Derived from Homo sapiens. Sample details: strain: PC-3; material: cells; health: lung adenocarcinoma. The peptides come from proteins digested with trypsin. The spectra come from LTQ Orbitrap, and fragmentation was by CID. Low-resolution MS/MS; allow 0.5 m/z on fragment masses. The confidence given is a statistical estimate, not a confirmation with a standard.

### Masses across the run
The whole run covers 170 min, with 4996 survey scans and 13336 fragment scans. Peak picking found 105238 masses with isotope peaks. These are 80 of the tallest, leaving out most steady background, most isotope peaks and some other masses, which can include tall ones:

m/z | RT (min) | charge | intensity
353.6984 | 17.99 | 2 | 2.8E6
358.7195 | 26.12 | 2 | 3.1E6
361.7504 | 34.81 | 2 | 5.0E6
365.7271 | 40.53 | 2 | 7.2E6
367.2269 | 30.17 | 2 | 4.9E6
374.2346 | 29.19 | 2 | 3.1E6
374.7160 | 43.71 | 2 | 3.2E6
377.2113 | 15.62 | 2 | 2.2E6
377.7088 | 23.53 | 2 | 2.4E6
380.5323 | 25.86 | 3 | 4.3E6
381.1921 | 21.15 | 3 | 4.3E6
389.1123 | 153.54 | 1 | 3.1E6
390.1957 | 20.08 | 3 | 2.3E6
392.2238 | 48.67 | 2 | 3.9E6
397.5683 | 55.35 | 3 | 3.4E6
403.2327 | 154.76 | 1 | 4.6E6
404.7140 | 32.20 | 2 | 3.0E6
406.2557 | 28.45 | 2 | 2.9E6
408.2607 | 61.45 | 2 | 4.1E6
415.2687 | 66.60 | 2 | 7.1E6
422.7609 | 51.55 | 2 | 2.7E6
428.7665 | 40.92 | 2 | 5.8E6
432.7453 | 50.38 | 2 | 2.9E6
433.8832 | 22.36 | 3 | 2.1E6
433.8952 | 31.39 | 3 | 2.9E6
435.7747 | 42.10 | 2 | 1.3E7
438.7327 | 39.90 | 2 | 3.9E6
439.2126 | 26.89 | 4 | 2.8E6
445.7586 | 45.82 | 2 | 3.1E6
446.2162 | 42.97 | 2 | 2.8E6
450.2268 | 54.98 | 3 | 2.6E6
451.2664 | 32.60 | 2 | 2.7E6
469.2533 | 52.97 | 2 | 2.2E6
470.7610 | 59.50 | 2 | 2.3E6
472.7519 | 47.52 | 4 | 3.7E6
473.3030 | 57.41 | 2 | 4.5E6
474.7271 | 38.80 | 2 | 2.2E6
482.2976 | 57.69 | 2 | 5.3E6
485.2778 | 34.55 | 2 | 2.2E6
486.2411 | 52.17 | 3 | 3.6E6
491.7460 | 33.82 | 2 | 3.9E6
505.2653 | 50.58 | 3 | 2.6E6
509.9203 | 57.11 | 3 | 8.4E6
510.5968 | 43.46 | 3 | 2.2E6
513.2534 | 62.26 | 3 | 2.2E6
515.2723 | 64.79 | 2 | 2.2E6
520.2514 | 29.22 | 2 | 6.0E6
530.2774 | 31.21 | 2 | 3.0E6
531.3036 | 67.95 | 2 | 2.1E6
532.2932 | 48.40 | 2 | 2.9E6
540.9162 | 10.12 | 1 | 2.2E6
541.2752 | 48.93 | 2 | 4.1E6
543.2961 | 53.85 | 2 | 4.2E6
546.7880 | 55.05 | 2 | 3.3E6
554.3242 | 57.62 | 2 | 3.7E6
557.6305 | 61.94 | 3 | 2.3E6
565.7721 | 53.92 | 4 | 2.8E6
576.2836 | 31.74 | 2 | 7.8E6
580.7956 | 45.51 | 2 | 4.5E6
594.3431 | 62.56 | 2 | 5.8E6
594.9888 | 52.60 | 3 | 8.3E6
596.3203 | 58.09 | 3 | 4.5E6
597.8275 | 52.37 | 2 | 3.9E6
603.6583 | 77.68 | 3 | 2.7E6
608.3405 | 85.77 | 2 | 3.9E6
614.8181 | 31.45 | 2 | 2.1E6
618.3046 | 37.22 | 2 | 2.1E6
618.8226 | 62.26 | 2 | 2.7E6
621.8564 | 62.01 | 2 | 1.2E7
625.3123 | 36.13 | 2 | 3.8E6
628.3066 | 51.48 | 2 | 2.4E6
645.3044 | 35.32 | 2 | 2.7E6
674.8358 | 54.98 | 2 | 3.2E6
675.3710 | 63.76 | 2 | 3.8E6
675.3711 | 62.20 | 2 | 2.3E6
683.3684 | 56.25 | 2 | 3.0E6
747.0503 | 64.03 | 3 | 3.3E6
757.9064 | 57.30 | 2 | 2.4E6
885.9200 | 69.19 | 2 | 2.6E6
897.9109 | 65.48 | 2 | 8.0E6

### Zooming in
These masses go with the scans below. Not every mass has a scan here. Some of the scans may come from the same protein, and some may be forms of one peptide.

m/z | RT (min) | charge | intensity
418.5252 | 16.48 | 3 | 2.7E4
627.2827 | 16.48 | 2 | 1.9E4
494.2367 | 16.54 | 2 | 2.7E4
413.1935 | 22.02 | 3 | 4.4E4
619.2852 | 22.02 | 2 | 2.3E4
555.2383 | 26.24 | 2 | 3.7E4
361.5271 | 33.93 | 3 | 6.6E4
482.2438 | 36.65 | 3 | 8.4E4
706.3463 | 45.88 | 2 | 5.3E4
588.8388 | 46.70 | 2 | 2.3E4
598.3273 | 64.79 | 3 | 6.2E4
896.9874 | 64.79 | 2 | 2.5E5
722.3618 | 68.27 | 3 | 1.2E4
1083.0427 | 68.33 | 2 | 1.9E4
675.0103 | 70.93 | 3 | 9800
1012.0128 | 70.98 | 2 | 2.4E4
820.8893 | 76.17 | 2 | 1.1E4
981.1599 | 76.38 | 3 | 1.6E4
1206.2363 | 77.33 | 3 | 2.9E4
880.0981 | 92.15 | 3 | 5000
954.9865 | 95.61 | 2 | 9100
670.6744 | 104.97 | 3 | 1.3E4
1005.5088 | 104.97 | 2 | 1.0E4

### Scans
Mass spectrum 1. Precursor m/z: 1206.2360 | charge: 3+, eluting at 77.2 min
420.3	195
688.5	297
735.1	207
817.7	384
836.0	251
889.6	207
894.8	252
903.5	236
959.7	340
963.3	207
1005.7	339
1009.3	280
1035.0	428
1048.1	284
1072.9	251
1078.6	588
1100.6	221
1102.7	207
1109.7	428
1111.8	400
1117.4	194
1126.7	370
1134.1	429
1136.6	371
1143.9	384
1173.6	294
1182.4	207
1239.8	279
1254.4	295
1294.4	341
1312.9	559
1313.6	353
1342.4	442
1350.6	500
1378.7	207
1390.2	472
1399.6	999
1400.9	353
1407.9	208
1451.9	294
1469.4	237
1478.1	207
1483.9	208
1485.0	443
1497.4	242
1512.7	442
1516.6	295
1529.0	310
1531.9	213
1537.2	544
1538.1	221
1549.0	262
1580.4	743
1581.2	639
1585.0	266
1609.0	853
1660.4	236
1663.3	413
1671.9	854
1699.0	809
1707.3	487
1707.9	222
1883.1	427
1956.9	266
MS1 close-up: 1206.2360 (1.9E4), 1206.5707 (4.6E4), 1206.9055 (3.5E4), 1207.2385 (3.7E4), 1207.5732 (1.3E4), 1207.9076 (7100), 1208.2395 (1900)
Sequence: EGITGPPADSSKPIGPDDAIDALSSDFTC[+71.0371]GSPTAAGK (0.90)
From: Calpastatin (CAST, P20810)
Peak identities:
y8: 688.5
y10: 963.3
y13: 1312.9
y14: 1399.6
y15: 1512.7
y17: 1699.0
y19: 1883.1
y23 2+: 1134.1
y28 2+: 1390.2
y31 2+: 1531.9
y32 2+: 1580.4
y33 2+: 1609.0
b14: 1350.6
b15: 1407.9
b19 2+: 903.5
b23 2+: 1109.7
b26 2+: 1254.4
b31 2+: 1537.2
b34 2+: 1671.9
b35 2+: 1707.3
b19-H2O 2+: 894.8
b30-H2O 2+: 1485.0
y21-H2O 2+ or y32-H2O 3+: 1048.1

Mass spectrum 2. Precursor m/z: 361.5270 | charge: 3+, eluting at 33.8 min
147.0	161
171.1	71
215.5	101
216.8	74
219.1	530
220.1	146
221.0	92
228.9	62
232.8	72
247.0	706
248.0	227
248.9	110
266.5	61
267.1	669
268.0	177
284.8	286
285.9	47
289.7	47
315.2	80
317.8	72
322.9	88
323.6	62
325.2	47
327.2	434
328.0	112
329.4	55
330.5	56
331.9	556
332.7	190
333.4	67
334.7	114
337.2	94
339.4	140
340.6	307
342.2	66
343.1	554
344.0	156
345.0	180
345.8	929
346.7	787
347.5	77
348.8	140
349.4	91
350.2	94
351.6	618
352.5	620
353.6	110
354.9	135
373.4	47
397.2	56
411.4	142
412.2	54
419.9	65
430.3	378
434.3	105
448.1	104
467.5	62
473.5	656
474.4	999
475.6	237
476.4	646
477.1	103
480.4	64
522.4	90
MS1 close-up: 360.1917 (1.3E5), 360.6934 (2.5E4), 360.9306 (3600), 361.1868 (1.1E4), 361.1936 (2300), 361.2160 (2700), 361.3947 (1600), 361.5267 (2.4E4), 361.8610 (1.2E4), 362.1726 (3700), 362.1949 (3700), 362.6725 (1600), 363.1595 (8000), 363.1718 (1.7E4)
Sequence: MLHVGDPSVK (0.45)
From: Plakophilin-2 (PKP2, Q99959), if the peptide is right
Peak identities:
y1: 147.0
y4: 430.3
y7 2+: 351.6
y9 2+: 476.4
b6 2+: 327.2

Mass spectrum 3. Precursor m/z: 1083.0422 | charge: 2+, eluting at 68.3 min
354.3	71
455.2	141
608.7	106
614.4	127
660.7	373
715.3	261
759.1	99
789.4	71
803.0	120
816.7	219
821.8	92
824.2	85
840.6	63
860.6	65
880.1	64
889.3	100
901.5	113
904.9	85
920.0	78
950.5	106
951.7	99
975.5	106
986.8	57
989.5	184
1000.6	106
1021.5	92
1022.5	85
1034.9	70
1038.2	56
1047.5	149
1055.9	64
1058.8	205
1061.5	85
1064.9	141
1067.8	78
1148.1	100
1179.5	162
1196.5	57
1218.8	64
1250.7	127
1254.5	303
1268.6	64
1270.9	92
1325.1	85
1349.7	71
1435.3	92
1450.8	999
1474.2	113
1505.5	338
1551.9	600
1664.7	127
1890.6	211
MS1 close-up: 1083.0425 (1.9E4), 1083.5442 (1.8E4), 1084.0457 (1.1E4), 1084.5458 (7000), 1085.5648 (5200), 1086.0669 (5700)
Sequence: [+42.0106]-SEEIITPVYC[+71.0371]TGVSAQVQK (0.90)
From: Calpain-1 catalytic subunit (CAPN1, P07384)
Peak identities:
y6: 660.7
y8: 816.7
y11: 1254.5
y13: 1450.8
y14: 1551.9
y15: 1664.7
b5: 614.4
b6: 715.3
b11: 1349.7
b13: 1505.5
y15-H2O 2+: 824.2

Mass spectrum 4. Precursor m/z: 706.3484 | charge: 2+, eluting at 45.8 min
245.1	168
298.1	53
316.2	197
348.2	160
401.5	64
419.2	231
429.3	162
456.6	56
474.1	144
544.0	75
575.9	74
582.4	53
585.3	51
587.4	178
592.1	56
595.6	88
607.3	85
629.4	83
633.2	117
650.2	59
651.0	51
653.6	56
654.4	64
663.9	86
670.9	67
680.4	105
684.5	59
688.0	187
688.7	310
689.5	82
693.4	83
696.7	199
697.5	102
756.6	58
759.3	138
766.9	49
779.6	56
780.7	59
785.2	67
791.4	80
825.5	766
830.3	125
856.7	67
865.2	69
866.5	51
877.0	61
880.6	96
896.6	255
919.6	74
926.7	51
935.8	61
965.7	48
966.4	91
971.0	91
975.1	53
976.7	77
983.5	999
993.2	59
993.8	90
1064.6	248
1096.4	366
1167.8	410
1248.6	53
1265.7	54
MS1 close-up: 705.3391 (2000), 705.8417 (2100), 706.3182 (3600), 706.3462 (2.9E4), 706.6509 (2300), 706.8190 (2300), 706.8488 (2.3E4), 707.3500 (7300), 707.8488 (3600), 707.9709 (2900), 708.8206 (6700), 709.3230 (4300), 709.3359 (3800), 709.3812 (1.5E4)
Sequence: IMAISAGDAYASNK (0.99)
From: Plakophilin-2 (PKP2, Q99959)
Peak identities:
y3: 348.2
y4: 419.2
y5: 582.4
y6: 653.6
y8: 825.5
y9: 896.6
y10: 983.5
y11: 1096.4
y12: 1167.8
b2: 245.1
b3: 316.2
b4: 429.3
b6: 587.4
b8: 759.3
b9: 830.3
b11: 1064.6
b13: 1265.7
y10-NH3: 966.4
b3-H2O: 298.1
b13-NH3: 1248.6
parent-H2O 2+: 697.5

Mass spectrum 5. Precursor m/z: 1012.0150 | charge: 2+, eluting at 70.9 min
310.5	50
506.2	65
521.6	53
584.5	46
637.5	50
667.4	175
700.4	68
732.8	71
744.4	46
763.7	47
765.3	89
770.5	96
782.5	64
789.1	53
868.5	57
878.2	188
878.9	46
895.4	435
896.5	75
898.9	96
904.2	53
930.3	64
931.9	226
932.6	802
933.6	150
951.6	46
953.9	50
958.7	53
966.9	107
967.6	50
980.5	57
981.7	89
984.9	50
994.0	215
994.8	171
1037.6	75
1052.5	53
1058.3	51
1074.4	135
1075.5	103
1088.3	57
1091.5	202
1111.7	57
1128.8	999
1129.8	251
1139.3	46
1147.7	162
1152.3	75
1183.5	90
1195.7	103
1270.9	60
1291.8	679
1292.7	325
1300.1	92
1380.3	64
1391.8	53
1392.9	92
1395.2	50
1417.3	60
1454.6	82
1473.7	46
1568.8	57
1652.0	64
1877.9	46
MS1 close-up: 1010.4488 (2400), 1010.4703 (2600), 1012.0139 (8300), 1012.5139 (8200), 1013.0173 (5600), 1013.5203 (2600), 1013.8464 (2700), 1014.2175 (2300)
Sequence: IIDINYYPVPEAC[+71.0371]LSNK (0.90)
From: Ribonucleoside-diphosphate reductase large subunit (RRM1, P23921)
Peak identities:
y8: 932.6
y10: 1128.8
y11: 1291.8
y12: 1454.6
y13: 1568.8
y15 2+: 898.9
b7: 895.4
b9: 1091.5
y10-NH3: 1111.7
y11-H2O 2+: 637.5
b7 isotope: 896.5
y8 isotope: 933.6
y10 isotope: 1129.8
y11 isotope: 1292.7

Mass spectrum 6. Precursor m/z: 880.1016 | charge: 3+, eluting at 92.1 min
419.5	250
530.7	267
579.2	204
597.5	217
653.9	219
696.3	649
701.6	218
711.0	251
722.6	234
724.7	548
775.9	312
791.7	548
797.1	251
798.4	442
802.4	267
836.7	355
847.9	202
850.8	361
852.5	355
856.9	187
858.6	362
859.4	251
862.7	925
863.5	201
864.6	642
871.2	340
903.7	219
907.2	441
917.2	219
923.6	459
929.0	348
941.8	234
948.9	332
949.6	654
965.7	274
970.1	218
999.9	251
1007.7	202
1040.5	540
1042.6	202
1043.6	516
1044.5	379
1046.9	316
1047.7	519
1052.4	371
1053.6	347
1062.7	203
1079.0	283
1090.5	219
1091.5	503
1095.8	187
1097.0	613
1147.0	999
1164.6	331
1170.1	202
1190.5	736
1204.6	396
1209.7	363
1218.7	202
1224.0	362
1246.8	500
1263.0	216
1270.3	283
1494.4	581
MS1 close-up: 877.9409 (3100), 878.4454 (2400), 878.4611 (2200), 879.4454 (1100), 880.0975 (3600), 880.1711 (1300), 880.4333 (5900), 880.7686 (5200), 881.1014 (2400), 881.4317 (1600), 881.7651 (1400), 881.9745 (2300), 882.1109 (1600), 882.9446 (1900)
Sequence: QAGADISM[Oxidation]IGQFGVGFYSAYLVAEK (0.60)
From: Heat shock protein HSP 90-beta (HSP90AB1, P08238) (or a close relative), if the peptide is right
Peak identities:
y6: 722.6
y9: 1043.6
y10: 1190.5
y14 2+: 775.9
b14 2+: 696.3
b15 2+: 724.7
b16 2+: 798.4
b18 2+: 923.6
b20 2+: 1040.5
b21 2+: 1097.0
b22 2+: 1147.0
b24 2+: 1246.8
y9 isotope: 1044.5

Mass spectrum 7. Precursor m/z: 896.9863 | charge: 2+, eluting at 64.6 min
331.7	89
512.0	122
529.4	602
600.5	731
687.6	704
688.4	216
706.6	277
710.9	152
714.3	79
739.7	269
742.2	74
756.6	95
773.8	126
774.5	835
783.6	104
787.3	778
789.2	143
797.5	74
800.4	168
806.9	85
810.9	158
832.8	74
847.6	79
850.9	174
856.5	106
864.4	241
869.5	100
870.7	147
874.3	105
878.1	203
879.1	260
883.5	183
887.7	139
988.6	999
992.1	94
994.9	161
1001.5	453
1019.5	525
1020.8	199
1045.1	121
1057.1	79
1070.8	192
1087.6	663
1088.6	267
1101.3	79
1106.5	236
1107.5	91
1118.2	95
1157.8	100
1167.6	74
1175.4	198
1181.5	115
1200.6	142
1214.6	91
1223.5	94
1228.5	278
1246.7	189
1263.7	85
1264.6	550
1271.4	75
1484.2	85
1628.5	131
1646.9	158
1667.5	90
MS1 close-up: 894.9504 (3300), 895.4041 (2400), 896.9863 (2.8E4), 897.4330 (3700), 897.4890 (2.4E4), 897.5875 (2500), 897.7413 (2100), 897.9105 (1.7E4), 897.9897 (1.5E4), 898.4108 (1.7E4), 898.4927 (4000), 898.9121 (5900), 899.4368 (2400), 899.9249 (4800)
Sequence: YEAAGTLVTLSSAPTAIK (0.99)
From: Coatomer subunit beta (COPB1, P53618)
Peak identities:
y5: 529.4
y6: 600.5
y7: 687.6
y8: 774.5
y10: 988.6
y11: 1087.6
y12: 1200.6
b10: 1019.5
b11: 1106.5
b13: 1264.6
b17: 1646.9
y9-H2O: 869.5
y16-H2O 2+: 742.2
b8-H2O: 787.3
b10-H2O: 1001.5
b13-H2O: 1246.7
b7 or y15-H2O 2+: 706.6
b11 isotope: 1107.5

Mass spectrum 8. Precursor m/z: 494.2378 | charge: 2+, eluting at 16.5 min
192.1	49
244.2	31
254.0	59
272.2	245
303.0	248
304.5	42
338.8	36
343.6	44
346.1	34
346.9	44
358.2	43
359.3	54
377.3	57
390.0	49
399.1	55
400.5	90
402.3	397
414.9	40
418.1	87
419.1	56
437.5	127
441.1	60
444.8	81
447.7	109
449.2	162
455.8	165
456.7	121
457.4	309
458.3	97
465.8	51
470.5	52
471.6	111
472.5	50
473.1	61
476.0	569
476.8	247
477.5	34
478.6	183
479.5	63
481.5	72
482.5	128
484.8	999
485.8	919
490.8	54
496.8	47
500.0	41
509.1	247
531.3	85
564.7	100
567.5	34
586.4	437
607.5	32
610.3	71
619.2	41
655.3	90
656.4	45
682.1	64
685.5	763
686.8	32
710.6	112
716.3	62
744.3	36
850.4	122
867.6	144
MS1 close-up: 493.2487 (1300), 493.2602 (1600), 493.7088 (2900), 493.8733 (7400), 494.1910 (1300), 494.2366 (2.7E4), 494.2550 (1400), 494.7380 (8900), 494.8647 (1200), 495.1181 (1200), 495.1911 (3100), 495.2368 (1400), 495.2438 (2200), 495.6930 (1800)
Sequence: C[+71.0371]QVEGGAPR (0.75)
From: Intercellular adhesion molecule 1 (ICAM1, P05362), if the peptide is right
Peak identities:
y2: 272.2
y4: 400.5
y5: 457.4
y6: 586.4
y7: 685.5
b3: 402.3
b4: 531.3
parent-H2O 2+: 484.8
y5 isotope: 458.3

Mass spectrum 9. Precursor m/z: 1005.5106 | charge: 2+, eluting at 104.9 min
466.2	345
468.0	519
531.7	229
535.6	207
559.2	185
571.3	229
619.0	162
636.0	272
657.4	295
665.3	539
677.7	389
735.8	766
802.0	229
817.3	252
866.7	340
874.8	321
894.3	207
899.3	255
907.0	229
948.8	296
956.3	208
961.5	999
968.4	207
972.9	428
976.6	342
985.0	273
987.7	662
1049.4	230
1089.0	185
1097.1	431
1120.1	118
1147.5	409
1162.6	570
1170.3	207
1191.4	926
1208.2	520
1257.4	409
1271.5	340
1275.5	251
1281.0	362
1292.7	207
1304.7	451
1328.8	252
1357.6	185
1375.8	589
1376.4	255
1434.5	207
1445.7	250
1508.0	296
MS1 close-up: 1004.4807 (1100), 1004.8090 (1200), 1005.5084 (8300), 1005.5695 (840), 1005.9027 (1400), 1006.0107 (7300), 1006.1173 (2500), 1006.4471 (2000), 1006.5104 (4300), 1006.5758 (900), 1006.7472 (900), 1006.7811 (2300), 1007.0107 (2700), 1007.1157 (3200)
Sequence: EMSC[+71.0371]IAEDVIIVTSSLTK (0.90)
From: Coatomer subunit gamma-1 (COPG1, Q9Y678)
Peak identities:
y5: 535.6
y9: 961.5
y12: 1304.7
y13: 1375.8
b9: 1049.4
b10: 1162.6
b11: 1275.5
b7-H2O: 817.3

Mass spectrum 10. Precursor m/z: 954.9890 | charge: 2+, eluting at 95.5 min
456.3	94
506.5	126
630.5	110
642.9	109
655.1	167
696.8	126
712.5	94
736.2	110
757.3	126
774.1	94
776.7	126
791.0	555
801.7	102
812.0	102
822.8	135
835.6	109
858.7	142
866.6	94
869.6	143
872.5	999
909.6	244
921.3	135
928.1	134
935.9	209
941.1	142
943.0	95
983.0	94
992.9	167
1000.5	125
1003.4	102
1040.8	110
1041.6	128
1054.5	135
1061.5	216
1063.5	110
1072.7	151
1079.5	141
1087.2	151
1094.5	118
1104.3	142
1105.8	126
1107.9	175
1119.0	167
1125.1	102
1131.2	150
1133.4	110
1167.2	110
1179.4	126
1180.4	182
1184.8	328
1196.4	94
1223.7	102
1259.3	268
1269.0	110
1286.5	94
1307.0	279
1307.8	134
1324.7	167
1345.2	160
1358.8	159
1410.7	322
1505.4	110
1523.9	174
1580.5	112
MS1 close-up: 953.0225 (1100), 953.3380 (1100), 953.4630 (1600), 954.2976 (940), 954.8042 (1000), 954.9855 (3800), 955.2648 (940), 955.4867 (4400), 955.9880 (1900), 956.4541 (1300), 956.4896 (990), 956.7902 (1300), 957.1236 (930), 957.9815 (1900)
Sequence: LGDAVEQGVINNTVLGYF (0.90)
From: Glycine--tRNA ligase (GARS1, P41250)
Peak identities:
y9: 1040.8
y12: 1324.7
b5: 456.3
b9: 869.6
b14: 1410.7
b15: 1523.9

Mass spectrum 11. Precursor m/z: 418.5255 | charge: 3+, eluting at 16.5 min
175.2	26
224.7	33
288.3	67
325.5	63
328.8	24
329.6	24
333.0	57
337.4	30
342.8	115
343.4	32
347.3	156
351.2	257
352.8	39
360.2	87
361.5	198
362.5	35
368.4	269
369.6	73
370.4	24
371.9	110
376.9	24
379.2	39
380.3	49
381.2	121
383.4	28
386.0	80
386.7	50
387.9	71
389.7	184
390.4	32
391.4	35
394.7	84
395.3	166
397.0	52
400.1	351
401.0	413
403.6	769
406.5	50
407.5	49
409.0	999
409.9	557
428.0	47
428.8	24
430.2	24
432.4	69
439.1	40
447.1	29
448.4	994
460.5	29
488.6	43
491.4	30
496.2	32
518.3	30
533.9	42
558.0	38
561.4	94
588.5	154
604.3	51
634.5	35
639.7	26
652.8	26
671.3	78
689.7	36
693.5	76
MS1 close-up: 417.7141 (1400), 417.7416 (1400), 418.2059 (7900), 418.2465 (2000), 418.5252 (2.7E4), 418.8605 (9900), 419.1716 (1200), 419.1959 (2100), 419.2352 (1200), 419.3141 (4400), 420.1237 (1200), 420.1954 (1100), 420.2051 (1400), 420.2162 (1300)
Sequence: KM[+15.9949]ENC[+71.0371]LGESR (0.90)
From: LIM domain and actin-binding protein 1 (LIMA1, Q9UHB6)
Peak identities:
y3: 391.4
y4: 448.4
y5: 561.4
y6 2+: 368.4
b5: 693.5
b5 2+: 347.3
b6 2+: 403.6

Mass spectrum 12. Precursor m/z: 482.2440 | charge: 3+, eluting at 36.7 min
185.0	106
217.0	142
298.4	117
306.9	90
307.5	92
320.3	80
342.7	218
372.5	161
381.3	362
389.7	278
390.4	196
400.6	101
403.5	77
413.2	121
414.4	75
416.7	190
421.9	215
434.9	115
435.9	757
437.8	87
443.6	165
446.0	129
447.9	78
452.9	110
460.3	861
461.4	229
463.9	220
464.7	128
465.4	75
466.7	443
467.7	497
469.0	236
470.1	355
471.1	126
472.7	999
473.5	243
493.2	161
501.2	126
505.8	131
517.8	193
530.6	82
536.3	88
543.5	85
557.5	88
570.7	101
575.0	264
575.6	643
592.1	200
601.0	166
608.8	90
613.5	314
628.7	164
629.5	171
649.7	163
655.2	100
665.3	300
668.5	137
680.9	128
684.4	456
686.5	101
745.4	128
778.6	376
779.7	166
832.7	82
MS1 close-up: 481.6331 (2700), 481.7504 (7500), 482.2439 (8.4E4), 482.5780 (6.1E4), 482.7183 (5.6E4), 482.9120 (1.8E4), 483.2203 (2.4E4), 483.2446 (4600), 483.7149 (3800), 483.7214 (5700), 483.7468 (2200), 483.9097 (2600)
Sequence: WWKLSENGAPEK (0.50); alternatively KQEVQAWDGEVR (0.15)
From: Hyaluronan and proteoglycan link protein 3 (HAPLN3, Q96S86), if the peptide is right
Peak identities (first sequence):
b7-H2O 2+ or y9-H2O 2+: 463.9
y9 2+ or b7 2+: 472.7
y5 or b3: 501.2

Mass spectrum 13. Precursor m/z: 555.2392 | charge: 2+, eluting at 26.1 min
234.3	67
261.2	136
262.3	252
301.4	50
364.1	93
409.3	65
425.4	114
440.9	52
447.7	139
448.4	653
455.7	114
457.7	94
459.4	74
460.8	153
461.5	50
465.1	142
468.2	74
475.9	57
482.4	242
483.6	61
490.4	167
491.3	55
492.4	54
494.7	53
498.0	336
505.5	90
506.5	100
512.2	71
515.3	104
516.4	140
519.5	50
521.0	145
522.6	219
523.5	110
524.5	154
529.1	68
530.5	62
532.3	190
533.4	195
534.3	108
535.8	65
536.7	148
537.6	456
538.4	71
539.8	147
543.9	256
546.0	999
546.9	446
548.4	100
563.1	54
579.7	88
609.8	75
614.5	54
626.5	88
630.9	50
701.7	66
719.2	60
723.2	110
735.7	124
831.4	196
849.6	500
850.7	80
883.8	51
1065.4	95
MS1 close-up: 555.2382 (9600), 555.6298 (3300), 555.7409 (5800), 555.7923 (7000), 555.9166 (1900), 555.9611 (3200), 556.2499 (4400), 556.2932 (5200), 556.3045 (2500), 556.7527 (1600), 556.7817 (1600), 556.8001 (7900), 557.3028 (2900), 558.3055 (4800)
Sequence: MENC[+71.0371]LGESR (0.90)
From: LIM domain and actin-binding protein 1 (LIMA1, Q9UHB6)
Peak identities:
y2: 262.3
y4: 448.4
y6: 735.7
y7: 849.6
y7 2+: 425.4
b2: 261.2
b4-NH3: 532.3
b7-NH3 or y7-H2O: 831.4
parent-H2O 2+: 546.0
y7 isotope: 850.7

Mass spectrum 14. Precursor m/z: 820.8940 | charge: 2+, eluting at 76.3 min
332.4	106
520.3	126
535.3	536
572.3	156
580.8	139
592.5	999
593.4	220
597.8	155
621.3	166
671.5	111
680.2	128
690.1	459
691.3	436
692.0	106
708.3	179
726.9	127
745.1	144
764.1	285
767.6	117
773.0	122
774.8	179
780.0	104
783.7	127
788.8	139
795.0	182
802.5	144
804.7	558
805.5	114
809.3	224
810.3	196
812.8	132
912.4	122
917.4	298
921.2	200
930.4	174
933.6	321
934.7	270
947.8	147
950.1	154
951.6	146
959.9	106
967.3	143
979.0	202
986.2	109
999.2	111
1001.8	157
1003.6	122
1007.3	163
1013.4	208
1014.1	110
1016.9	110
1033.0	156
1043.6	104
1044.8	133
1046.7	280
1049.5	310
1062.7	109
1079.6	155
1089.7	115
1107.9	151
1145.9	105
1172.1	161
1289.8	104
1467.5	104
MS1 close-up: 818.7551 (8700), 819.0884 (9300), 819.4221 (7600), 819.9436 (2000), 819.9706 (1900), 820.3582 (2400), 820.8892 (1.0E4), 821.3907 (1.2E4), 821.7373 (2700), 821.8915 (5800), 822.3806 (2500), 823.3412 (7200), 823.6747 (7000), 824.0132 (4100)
Sequence: TSYGWIEIVGC[+71.0371]ADR (0.90)
From: Glycine--tRNA ligase (GARS1, P41250)
Peak identities:
y4: 535.3
y5: 592.5
y7: 804.7
y8: 933.6
y9: 1046.7
y11: 1289.8
b6: 708.3
b9: 1049.5
y5 isotope: 593.4

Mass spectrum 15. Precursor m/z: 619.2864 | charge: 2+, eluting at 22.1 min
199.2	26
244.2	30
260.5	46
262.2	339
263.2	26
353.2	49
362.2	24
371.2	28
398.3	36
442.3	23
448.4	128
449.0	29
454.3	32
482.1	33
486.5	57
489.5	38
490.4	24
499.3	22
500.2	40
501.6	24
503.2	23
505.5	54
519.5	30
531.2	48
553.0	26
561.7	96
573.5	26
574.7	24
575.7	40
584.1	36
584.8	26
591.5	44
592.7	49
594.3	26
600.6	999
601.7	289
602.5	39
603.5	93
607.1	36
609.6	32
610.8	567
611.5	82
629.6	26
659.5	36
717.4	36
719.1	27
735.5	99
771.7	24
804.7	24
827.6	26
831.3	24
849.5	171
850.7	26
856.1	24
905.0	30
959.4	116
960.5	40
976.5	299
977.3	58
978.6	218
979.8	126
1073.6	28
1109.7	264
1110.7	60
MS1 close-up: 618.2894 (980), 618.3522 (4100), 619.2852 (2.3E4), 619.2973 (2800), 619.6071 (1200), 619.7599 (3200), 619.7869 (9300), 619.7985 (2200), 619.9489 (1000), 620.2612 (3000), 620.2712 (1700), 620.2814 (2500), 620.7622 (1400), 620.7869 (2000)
Relative to scan 13, the neutral mass is about 128.09 Da heavier. Shared peaks include scan 13's y2, y4, y6 and y7.
Sequence: KMENC[+71.0371]LGESR (0.90)
From: LIM domain and actin-binding protein 1 (LIMA1, Q9UHB6)
Peak identities:
y2: 262.2
y4: 448.4
y6: 735.5
y7: 849.5
y8: 978.6
y9: 1109.7
b8: 976.5
y2-H2O: 244.2
b4-NH3: 486.5
b5-H2O: 659.5
parent-H2O 2+: 610.8
y7 isotope: 850.7
b8 isotope: 977.3
y8 isotope: 979.8
y9 isotope: 1110.7

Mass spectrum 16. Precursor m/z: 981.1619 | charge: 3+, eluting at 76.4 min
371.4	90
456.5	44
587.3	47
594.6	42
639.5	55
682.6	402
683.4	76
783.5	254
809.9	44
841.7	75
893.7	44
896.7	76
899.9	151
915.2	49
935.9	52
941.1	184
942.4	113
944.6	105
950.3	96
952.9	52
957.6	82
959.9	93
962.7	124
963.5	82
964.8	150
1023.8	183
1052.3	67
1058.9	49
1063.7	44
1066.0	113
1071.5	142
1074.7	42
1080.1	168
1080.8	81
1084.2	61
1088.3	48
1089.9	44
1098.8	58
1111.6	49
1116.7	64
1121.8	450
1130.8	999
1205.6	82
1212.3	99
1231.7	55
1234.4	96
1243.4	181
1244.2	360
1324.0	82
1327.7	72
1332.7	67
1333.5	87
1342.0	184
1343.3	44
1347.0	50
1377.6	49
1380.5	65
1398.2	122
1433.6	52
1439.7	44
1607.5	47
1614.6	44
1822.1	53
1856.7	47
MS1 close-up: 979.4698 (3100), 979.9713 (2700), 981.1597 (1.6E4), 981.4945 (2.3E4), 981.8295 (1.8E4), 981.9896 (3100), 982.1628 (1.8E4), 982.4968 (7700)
Sequence: QHFIQEEQILEIDC[+71.0371]TM[+15.9949]LTPEPVLK (0.90)
From: Glycine--tRNA ligase (GARS1, P41250)
Peak identities:
y4: 456.5
y6: 682.6
y8: 896.7
y12: 1433.6
b14 2+: 899.9
b15 2+: 950.3
b16 2+: 1023.8
b18 2+: 1130.8
b22 2+: 1342.0
b23 2+: 1398.2
b15-H2O 2+: 941.1
b18-H2O 2+: 1121.8
b22-H2O 2+: 1332.7
y7 or b6: 783.5
b17 2+ or y18 2+: 1080.1
y6 isotope: 683.4

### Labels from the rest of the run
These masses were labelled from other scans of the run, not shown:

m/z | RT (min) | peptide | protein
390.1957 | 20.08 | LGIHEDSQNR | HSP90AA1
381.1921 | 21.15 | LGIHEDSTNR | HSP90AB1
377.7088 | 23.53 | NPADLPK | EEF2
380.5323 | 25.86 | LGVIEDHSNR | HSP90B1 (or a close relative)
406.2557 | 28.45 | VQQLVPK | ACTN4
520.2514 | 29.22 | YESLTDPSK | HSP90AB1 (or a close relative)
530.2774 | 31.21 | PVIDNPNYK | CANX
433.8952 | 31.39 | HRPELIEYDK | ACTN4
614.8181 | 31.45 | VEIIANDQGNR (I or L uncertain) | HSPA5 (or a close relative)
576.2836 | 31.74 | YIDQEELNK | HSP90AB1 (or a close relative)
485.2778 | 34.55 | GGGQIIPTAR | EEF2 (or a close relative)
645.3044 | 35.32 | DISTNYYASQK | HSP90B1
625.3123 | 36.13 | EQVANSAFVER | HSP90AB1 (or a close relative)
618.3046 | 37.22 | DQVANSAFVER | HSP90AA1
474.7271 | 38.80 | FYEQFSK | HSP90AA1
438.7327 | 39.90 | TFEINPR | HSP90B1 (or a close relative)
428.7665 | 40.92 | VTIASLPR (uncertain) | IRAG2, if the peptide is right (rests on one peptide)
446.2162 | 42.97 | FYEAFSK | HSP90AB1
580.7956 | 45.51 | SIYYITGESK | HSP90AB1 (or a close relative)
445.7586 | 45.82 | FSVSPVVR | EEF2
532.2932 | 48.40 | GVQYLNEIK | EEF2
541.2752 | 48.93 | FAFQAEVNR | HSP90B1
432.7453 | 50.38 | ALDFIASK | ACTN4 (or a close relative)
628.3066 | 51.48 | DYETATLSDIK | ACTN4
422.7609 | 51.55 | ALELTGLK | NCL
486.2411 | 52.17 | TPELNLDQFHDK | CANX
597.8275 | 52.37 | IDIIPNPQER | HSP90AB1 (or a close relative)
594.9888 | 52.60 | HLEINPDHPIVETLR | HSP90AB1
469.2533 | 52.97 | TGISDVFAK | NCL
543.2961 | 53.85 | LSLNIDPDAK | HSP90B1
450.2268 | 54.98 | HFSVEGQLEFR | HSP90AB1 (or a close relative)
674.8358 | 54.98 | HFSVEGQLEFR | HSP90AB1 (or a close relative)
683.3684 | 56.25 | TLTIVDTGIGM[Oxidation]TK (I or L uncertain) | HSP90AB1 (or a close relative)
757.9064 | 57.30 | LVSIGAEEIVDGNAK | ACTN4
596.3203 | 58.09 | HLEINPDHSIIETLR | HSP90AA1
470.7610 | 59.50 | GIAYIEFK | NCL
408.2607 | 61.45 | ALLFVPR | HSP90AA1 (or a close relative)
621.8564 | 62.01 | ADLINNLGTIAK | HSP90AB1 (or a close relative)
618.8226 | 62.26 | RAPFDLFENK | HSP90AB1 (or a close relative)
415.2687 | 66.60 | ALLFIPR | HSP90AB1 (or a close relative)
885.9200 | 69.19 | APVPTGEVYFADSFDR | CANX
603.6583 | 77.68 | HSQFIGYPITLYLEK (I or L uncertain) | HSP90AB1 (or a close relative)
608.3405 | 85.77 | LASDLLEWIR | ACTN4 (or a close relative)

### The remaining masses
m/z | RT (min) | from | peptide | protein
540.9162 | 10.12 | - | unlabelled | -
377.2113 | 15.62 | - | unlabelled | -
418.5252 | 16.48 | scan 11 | KM[+15.9949]ENC[+71.0371]LGESR | LIMA1
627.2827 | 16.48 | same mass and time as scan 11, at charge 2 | KM[+15.9949]ENC[+71.0371]LGESR | LIMA1
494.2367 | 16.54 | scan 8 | C[+71.0371]QVEGGAPR (uncertain) | ICAM1, if the peptide is right
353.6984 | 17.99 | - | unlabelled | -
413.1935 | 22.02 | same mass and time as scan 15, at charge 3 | KMENC[+71.0371]LGESR | LIMA1
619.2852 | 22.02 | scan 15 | KMENC[+71.0371]LGESR | LIMA1
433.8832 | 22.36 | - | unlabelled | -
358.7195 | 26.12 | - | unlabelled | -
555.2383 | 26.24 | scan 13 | MENC[+71.0371]LGESR | LIMA1
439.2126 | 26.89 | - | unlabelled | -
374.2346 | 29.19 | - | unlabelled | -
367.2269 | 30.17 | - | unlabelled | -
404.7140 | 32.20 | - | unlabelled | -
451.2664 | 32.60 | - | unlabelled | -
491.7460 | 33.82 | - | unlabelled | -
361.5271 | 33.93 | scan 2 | MLHVGDPSVK (only a guess) | PKP2, if the peptide is right
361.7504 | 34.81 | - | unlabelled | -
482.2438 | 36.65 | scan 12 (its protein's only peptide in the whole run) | WWKLSENGAPEK (only a guess) | HAPLN3, if the peptide is right (rests on one peptide)
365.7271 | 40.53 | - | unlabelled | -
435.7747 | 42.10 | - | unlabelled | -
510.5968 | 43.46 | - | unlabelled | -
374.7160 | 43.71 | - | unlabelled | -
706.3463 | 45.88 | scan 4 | IMAISAGDAYASNK | PKP2
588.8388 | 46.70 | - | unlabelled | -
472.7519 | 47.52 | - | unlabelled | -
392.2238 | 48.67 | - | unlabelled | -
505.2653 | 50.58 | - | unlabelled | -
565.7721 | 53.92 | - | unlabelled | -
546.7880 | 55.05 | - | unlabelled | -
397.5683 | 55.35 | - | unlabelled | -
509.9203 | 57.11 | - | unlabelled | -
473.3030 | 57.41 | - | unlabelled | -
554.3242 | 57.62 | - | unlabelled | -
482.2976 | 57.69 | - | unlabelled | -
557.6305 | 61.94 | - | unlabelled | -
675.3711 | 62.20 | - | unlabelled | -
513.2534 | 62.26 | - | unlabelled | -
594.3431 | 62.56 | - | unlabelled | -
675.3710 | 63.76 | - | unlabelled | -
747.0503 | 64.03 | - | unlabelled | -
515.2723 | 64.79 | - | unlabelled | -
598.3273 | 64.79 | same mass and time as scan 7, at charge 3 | YEAAGTLVTLSSAPTAIK | COPB1
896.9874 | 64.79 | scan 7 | YEAAGTLVTLSSAPTAIK | COPB1
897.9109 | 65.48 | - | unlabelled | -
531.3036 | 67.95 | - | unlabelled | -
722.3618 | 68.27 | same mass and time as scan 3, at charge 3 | [+42.0106]-SEEIITPVYC[+71.0371]TGVSAQVQK | CAPN1
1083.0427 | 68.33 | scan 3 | [+42.0106]-SEEIITPVYC[+71.0371]TGVSAQVQK | CAPN1
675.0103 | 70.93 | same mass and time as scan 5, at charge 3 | IIDINYYPVPEAC[+71.0371]LSNK | RRM1
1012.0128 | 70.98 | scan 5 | IIDINYYPVPEAC[+71.0371]LSNK | RRM1
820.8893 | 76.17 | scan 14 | TSYGWIEIVGC[+71.0371]ADR | GARS1
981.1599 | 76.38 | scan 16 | QHFIQEEQILEIDC[+71.0371]TM[+15.9949]LTPEPVLK | GARS1
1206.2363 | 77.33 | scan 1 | EGITGPPADSSKPIGPDDAIDALSSDFTC[+71.0371]GSPTAAGK | CAST
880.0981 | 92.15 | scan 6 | QAGADISM[Oxidation]IGQFGVGFYSAYLVAEK (uncertain) | HSP90AB1 (or a close relative), if the peptide is right
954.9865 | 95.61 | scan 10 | LGDAVEQGVINNTVLGYF | GARS1
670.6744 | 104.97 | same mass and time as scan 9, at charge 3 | EMSC[+71.0371]IAEDVIIVTSSLTK | COPG1
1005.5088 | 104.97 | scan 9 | EMSC[+71.0371]IAEDVIIVTSSLTK | COPG1
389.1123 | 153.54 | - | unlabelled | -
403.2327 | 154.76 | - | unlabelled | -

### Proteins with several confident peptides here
- Scans 10, 14 and 16: 3 peptides of Glycine--tRNA ligase (GARS1, P41250). These scans cover residues 167-190, 392-409 and 451-464 of its 739 residues.
- Scans 11, 13 and 15: 2 peptides of LIM domain and actin-binding protein 1 (LIMA1, Q9UHB6). These scans cover residues 160-169 of its 759 residues.